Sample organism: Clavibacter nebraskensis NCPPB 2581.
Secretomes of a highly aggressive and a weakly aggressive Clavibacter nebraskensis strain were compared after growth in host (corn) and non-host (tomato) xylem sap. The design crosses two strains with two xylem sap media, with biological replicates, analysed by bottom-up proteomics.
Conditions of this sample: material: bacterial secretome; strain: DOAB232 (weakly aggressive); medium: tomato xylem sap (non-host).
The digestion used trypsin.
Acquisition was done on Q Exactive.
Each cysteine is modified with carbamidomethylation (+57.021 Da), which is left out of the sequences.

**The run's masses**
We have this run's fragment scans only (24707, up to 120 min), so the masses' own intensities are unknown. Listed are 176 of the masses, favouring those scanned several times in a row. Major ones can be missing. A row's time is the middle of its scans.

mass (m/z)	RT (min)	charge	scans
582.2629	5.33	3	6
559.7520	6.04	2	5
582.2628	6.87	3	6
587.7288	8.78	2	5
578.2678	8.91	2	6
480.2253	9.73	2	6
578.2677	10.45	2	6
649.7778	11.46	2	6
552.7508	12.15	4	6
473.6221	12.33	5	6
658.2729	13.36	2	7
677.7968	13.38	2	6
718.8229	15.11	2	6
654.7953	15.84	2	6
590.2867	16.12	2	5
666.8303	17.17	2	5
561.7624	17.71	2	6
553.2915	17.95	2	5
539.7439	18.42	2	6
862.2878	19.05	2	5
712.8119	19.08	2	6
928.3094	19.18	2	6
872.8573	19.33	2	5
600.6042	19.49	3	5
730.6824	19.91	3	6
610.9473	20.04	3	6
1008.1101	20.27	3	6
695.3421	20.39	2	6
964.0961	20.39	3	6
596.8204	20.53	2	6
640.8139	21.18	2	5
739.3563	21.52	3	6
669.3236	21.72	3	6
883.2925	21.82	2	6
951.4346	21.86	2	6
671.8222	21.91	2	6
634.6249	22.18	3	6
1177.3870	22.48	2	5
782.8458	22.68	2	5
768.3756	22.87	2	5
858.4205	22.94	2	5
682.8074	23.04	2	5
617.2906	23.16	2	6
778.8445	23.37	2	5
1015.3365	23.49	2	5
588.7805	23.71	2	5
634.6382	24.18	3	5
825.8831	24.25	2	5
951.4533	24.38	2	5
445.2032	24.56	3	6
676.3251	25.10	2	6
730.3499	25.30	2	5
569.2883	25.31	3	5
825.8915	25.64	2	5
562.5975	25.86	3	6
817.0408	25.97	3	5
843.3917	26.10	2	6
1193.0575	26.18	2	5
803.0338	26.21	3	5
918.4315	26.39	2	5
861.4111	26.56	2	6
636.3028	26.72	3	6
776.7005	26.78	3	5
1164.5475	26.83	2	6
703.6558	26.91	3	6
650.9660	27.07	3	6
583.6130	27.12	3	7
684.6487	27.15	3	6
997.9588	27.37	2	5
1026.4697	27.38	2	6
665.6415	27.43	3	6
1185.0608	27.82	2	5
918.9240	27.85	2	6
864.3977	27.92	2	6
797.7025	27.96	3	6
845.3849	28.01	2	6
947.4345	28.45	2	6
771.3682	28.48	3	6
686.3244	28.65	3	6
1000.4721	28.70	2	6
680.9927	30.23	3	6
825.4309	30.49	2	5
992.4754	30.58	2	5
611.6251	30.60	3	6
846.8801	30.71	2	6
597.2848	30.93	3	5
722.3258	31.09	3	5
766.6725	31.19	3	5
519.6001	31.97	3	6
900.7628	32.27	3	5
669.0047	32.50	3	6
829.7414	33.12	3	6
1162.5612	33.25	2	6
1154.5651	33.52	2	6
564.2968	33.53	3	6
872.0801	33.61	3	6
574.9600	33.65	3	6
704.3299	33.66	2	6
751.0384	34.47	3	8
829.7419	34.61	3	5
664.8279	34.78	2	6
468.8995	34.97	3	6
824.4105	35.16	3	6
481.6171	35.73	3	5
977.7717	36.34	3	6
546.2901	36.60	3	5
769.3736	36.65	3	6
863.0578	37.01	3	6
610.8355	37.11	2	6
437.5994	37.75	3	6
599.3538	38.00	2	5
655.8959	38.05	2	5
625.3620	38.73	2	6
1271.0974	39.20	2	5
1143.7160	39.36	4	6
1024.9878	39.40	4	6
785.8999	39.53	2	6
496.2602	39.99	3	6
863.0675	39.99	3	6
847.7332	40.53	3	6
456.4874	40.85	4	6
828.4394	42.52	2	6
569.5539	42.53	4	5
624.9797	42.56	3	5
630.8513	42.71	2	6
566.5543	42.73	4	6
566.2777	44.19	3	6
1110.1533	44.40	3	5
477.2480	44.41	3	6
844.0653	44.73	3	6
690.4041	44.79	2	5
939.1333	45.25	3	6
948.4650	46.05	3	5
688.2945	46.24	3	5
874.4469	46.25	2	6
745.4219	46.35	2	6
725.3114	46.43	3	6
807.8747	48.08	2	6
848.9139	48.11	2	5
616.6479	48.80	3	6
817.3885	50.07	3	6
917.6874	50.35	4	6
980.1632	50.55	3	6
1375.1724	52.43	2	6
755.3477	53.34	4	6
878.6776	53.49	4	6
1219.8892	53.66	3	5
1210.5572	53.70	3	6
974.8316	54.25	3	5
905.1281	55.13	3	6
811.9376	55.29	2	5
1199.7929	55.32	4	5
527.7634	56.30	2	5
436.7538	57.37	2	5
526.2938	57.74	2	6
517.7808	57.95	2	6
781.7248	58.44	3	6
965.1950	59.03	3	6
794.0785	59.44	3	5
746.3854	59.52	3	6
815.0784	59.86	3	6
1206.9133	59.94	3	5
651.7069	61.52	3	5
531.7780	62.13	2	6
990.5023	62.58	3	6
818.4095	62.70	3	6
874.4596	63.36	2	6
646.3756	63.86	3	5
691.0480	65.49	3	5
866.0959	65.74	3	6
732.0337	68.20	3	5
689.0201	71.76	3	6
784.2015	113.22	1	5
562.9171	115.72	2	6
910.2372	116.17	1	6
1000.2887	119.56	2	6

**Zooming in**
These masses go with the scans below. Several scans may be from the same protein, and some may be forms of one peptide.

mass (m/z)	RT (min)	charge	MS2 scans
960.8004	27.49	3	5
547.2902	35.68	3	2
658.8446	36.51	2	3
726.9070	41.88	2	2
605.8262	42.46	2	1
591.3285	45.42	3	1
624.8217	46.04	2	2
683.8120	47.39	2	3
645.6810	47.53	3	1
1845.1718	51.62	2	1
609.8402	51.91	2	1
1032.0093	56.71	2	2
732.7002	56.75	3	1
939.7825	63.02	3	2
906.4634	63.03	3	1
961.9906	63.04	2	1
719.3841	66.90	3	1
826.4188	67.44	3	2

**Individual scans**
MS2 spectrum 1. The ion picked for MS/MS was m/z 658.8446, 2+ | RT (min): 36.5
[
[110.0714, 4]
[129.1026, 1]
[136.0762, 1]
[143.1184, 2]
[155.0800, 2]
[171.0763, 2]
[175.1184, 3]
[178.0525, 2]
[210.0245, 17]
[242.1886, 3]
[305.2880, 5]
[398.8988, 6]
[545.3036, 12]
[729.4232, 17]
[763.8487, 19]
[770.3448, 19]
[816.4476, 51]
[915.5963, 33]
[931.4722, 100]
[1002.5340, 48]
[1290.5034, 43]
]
Annotated peaks: y8 at 931.4722; y7 at 816.4476; y9 at 1002.5340; y6 at 729.4232; y4 at 545.3036; y1 at 175.1184; a2 at 129.1026
First choice: VGSAADSALEQIR
Confidence: very high
From: Sugar ABC transporter, substrate-binding protein (CMN_00906, A0AAI9EJX2)

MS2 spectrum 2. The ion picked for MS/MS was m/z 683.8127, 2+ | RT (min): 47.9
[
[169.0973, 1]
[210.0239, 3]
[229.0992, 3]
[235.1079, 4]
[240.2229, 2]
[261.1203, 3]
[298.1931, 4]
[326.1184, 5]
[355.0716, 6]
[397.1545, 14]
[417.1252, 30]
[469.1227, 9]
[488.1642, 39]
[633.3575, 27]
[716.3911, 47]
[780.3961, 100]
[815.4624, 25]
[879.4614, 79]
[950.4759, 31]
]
Annotated peaks: no assignments
First choice: unassigned

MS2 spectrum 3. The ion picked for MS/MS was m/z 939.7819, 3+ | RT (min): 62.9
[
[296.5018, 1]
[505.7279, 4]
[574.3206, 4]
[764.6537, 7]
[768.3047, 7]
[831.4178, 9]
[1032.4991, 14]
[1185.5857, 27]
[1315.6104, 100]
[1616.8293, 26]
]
Annotated peaks: y13 at 1315.6104; b12 at 1185.5857; y11 at 1032.4991; y9 at 831.4178; y6 at 574.3206
First choice: LPAGNDAFQGTLWMPWSNGAEIADGAK
Confidence: low
From: Sugar ABC transporter, substrate-binding protein (CMN_00906, A0AAI9EJX2), if the peptide is right

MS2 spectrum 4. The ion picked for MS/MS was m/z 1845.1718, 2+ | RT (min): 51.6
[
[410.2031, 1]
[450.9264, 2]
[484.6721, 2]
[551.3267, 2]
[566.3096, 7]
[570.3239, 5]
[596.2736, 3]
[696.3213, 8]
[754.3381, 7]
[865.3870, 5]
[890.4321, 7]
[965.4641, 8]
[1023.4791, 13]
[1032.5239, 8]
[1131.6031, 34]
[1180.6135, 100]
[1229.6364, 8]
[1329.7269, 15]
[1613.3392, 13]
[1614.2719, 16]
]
Annotated peaks: no assignments
First choice: not identified

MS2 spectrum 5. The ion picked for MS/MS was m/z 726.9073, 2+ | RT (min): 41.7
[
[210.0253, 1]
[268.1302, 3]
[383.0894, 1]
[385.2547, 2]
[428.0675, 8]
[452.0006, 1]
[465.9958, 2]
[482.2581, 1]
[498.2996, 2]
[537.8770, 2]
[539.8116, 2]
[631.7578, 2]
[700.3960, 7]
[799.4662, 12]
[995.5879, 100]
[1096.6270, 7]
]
Annotated peaks: y9 at 995.5879; y7 at 799.4662; y10 at 1096.6270; y6 at 700.3960; y9++ at 498.2996; y10-H2O++ at 539.8116; y3 at 385.2547; int PSTPV at 482.2581
First choice: TAPSTPVVTVDLPR
Confidence: high
From: Conserved secreted protein, putative RTX toxin (CMN_02136, A0AAI9EJR6)

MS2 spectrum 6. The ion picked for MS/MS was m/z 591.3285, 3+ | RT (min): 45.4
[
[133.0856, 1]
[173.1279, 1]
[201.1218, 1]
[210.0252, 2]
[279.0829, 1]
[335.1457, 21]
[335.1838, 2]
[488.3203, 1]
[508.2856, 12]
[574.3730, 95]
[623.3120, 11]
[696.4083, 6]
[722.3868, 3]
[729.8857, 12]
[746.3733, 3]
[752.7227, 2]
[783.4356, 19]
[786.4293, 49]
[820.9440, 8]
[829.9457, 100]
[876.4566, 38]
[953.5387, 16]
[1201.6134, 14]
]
Annotated peaks: y15++ at 829.9457; y14++ at 786.4293; y8 at 876.4566; b9 at 953.5387; y11 at 1201.6134; y4 at 508.2856; y13++ at 729.8857; y5 at 623.3120; y15-H2O++ at 820.9440; y6 at 722.3868; b2 at 201.1218; a2 at 173.1279
First choice: ISLTRPLDGPVDVAYR
Confidence: very high
From: Conserved secreted protein, putative RTX toxin (CMN_02136, A0AAI9EJR6)

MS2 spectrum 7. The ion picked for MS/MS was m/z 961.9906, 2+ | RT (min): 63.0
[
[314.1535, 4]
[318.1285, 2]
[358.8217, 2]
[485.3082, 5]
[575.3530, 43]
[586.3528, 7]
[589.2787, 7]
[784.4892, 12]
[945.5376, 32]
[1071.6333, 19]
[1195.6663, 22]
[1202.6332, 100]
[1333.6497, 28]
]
Annotated peaks: y12 at 1202.6332; y5 at 575.3530; y9 at 945.5376; b5 at 589.2787; b3-H2O at 314.1535; int MW at 318.1285
First choice: VTMWAMGAEGEALPAFLK at M+1
Confidence: low
From: Sugar ABC transporter, substrate-binding protein (CMN_00906, A0AAI9EJX2), if the peptide is right

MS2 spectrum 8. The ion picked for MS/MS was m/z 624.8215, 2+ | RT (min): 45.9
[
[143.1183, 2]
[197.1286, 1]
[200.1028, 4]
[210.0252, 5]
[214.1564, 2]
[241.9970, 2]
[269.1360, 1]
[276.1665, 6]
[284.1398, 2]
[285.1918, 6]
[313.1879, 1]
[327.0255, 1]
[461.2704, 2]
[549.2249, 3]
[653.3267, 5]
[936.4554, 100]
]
Annotated peaks: y7 at 936.4554; y2 at 276.1665; a4 at 285.1918; y5 at 653.3267; b3 at 200.1028; int PW at 284.1398; b4 at 313.1879
First choice: AAGIPWYVDTR
Confidence: high
From: Sugar ABC transporter, substrate-binding protein (CMN_00906, A0AAI9EJX2)

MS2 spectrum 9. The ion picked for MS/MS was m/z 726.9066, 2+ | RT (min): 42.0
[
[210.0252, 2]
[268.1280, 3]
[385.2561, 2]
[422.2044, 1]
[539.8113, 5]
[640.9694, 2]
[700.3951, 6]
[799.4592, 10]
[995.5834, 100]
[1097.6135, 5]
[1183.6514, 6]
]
The same precursor as scan 5 and at about the same time. Recurring here: scan 5's y3, y6, y7 and y9.
Annotated peaks: y9 at 995.5834; y7 at 799.4592; y6 at 700.3951; y11 at 1183.6514; y10-H2O++ at 539.8113; y3 at 385.2561
First choice: TAPSTPVVTVDLPR
Confidence: high
From: Conserved secreted protein, putative RTX toxin (CMN_02136, A0AAI9EJR6)

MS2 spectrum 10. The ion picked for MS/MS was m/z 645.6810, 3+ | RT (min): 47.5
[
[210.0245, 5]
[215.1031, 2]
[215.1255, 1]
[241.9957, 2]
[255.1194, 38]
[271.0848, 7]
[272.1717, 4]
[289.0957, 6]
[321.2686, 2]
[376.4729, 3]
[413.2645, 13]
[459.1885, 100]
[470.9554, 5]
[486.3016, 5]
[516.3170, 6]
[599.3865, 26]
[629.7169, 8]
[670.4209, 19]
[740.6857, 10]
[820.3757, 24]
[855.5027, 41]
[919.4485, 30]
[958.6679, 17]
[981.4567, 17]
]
Annotated peaks: y8 at 855.5027; y5 at 599.3865; y6 at 670.4209; b11 at 981.4567; y4 at 486.3016; y2 at 272.1717; b2 at 215.1031
First choice: VDGQGDGVPVGVGQALTLPR
Confidence: high
From: Conserved secreted protein, putative RTX toxin (CMN_02136, A0AAI9EJR6)

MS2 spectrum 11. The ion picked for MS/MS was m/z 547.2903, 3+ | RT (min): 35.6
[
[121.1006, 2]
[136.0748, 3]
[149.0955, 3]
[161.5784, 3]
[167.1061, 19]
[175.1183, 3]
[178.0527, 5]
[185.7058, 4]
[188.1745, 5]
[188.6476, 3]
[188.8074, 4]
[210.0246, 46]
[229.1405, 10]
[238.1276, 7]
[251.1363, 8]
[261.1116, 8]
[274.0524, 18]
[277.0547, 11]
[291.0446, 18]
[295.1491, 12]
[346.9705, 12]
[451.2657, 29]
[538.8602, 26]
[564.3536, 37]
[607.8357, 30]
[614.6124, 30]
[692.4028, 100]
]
Annotated peaks: y5 at 692.4028; y4 at 564.3536; y3 at 451.2657; y1 at 175.1183; immonium Y at 136.0748
First choice: YRPGSASASAQLLYR
Confidence: high
From: Conserved secreted protein, putative RTX toxin (CMN_02136, A0AAI9EJR6)

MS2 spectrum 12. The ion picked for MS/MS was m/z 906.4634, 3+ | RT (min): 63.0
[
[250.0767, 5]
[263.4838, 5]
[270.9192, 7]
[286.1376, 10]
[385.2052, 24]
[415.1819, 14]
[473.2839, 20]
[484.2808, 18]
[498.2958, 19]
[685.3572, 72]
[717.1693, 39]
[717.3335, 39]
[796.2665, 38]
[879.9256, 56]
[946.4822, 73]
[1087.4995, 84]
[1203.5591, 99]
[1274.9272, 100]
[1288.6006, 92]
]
Annotated peaks: y11 at 1203.5591; y8 at 946.4822; y6 at 685.3572; b4 at 385.2052; y4 at 473.2839; b5 at 484.2808; int PTDT at 415.1819; b3 at 286.1376
First choice: GEVVVIPTDTVYGIAADAFNPDAVQR
Confidence: high
From: L-threonylcarbamoyladenylate synthase (CMN_01130, A0AAI8ZHL7)

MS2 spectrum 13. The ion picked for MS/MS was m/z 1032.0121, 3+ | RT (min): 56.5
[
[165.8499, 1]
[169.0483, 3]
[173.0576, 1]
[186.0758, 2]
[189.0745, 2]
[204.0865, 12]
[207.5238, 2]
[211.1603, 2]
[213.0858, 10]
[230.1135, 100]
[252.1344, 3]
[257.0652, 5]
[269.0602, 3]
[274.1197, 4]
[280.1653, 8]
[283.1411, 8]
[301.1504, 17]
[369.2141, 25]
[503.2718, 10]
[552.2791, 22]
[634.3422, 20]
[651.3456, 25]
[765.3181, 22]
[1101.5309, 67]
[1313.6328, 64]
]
Annotated peaks: no assignments
First choice: no confident match

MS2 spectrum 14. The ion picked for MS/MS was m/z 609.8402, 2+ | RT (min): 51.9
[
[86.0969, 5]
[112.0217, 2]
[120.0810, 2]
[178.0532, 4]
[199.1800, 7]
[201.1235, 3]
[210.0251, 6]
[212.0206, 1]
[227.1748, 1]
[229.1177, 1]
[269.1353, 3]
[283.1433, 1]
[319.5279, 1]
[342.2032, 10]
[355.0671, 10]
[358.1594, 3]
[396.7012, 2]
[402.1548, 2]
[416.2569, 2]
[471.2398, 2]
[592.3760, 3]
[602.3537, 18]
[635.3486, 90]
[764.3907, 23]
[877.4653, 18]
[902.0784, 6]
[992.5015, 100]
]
Annotated peaks: y8 at 992.5015; y5 at 635.3486; y6 at 764.3907; b3 at 342.2032; a2 at 199.1800; immonium L/I at 86.0969; int DLE at 358.1594; int LS at 201.1235; int LDLE at 471.2398; b2 at 227.1748; int LD at 229.1177
First choice: LLDLEPYLSR
Confidence: high
From: Sugar ABC transporter, ATP-binding protein (CMN_02437, A0AAI9EK12)

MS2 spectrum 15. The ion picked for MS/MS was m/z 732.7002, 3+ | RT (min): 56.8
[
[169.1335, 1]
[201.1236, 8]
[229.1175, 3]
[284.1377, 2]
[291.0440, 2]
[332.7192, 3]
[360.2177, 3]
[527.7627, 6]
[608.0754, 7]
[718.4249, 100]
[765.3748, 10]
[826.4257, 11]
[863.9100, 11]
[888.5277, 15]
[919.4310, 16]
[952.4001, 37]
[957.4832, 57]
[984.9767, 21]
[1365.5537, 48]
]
Annotated peaks: no assignments
First choice: no peptide assigned

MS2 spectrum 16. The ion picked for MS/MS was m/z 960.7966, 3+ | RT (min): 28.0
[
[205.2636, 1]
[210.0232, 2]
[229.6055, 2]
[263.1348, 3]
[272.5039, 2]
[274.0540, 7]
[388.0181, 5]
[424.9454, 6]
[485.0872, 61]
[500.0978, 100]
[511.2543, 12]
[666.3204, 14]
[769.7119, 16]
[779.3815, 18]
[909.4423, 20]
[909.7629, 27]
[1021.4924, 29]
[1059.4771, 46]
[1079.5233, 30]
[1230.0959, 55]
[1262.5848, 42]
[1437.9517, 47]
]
Annotated peaks: no assignments
First choice: no peptide assigned

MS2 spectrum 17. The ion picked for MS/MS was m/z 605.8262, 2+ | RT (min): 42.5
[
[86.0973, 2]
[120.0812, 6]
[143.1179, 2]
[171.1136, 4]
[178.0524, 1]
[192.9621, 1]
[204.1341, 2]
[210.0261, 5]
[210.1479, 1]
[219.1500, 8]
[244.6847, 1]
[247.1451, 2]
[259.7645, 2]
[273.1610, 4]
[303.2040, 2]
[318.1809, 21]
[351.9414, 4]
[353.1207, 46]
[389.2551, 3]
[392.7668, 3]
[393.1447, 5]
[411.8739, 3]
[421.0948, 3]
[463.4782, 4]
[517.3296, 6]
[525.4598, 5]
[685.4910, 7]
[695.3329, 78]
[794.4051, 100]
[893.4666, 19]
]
Annotated peaks: y8 at 794.4051; y7 at 695.3329; b3 at 318.1809; y9 at 893.4666; int FV-CO at 219.1500; immonium F at 120.0812; b2 at 171.1136; y3 at 303.2040; int FV at 247.1451; y2 at 204.1341; a2 at 143.1179
First choice: VAFVVGYGDVGK
Confidence: very high
From: Adenosylhomocysteinase (ahcY, A0AAI8ZHC5)

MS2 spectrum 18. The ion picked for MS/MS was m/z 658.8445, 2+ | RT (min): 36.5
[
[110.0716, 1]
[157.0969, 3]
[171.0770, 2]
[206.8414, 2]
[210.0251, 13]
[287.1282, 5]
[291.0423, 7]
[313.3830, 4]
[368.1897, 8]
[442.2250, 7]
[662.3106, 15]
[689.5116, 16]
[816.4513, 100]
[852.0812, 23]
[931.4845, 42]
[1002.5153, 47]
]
The same precursor as scan 1 and at about the same time. Shared peaks include that scan's y7, y8 and y9.
Annotated peaks: y7 at 816.4513; y9 at 1002.5153; y8 at 931.4845; b5-H2O at 368.1897; b2 at 157.0969
First choice: VGSAADSALEQIR
Confidence: high
From: Sugar ABC transporter, substrate-binding protein (CMN_00906, A0AAI9EJX2)

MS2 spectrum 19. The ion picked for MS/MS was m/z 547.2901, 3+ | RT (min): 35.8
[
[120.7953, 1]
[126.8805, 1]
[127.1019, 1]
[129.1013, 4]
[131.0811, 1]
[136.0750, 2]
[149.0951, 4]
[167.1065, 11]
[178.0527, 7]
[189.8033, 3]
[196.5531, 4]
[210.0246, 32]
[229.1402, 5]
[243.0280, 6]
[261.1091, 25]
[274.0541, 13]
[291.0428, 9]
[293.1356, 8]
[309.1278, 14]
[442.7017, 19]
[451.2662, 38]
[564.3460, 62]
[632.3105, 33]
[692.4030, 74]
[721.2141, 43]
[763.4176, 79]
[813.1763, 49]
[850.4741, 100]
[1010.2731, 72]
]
The same precursor as scan 11 and at about the same time. The peaks in common include that scan's y3, y4 and y5.
Annotated peaks: y7 at 850.4741; y5 at 692.4030; y4 at 564.3460; y3 at 451.2662; b6 at 632.3105; immonium Y at 136.0750
First choice: YRPGSASASAQLLYR
Confidence: high
From: Conserved secreted protein, putative RTX toxin (CMN_02136, A0AAI9EJR6)

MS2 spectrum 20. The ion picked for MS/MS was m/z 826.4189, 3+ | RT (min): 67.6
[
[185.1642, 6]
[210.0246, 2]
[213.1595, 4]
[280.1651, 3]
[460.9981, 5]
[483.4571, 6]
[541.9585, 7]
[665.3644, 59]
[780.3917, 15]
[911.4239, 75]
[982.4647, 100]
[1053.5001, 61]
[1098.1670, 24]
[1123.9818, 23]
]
Annotated peaks: y9 at 982.4647; y8 at 911.4239; y10 at 1053.5001; y6 at 665.3644; y7 at 780.3917; a2 at 185.1642; b2 at 213.1595
First choice: VIVSEVDPICALQAAMDGYQVAK
Confidence: high
From: Adenosylhomocysteinase (ahcY, A0AAI8ZHC5)

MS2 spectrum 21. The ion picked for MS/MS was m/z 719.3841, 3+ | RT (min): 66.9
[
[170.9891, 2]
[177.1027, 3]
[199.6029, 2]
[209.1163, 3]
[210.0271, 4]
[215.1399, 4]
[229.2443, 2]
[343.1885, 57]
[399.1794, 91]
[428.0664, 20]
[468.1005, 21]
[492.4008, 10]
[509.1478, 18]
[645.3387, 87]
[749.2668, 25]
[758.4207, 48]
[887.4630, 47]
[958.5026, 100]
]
Annotated peaks: y8 at 958.5026; y5 at 645.3387; y6 at 758.4207; y7 at 887.4630; b2 at 215.1399
First choice: TLLGFLPDNNLAELPEFPR
Confidence: high
From: Acetyl/propionyl-CoA carboxyltransferase (accD, A0AAI8ZH89)

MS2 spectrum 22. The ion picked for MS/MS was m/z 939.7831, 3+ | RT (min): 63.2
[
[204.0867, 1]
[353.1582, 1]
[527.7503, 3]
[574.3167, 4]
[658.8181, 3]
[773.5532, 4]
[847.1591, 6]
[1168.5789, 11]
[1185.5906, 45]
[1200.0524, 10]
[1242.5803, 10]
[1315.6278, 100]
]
Annotated peaks: y13 at 1315.6278; b12 at 1185.5906; b12-NH3 at 1168.5789; y6 at 574.3167
First choice: LPAGNDAFQGTLWMPWSNGAEIADGAK
Confidence: low
From: Sugar ABC transporter, substrate-binding protein (CMN_00906, A0AAI9EJX2), if the peptide is right

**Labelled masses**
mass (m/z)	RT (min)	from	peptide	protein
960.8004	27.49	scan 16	unknown	-
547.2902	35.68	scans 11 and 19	YRPGSASASAQLLYR	Conserved secreted protein, putative RTX toxin (A0AAI9EJR6)
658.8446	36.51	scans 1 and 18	VGSAADSALEQIR	Sugar ABC transporter, substrate-binding protein (A0AAI9EJX2)
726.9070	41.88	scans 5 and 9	TAPSTPVVTVDLPR	Conserved secreted protein, putative RTX toxin (A0AAI9EJR6)
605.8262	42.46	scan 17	VAFVVGYGDVGK	ahcY
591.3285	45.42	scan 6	ISLTRPLDGPVDVAYR	Conserved secreted protein, putative RTX toxin (A0AAI9EJR6)
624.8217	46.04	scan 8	AAGIPWYVDTR	Sugar ABC transporter, substrate-binding protein (A0AAI9EJX2)
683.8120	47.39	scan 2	unknown	-
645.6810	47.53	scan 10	VDGQGDGVPVGVGQALTLPR	Conserved secreted protein, putative RTX toxin (A0AAI9EJR6)
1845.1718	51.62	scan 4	unknown	-
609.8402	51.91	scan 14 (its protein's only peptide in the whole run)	LLDLEPYLSR	Sugar ABC transporter, ATP-binding protein (A0AAI9EK12) (rests on one peptide)
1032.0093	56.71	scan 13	unknown	-
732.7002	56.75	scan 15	unknown	-
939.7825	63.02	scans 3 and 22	LPAGNDAFQGTLWMPWSNGAEIADGAK (uncertain)	Sugar ABC transporter, substrate-binding protein (A0AAI9EJX2), if the peptide is right
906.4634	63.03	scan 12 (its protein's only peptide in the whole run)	GEVVVIPTDTVYGIAADAFNPDAVQR	L-threonylcarbamoyladenylate synthase (A0AAI8ZHL7) (rests on one peptide)
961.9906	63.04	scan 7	VTMWAMGAEGEALPAFLK at M+1 (uncertain)	Sugar ABC transporter, substrate-binding protein (A0AAI9EJX2), if the peptide is right
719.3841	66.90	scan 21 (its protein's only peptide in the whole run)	TLLGFLPDNNLAELPEFPR	accD (rests on one peptide)
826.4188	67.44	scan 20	VIVSEVDPICALQAAMDGYQVAK	ahcY

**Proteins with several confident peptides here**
- Scans 1, 8 and 18: 2 peptides of Sugar ABC transporter, substrate-binding protein (CMN_00906, A0AAI9EJX2). These scans cover residues 143-153 and 386-398 of its 422 residues. Scans 3, 7 and 22 may belong here too.
- Scans 5, 6, 9, 10, 11 and 19: 4 peptides of Conserved secreted protein, putative RTX toxin (CMN_02136, A0AAI9EJR6). These scans cover residues 779-794, 1810-1823 and 1841-1875 of its 2002 residues.
- Scans 17 and 20: 2 peptides of Adenosylhomocysteinase (ahcY, A0AAI8ZHC5). These scans cover residues 276-287 and 300-322 of its 494 residues.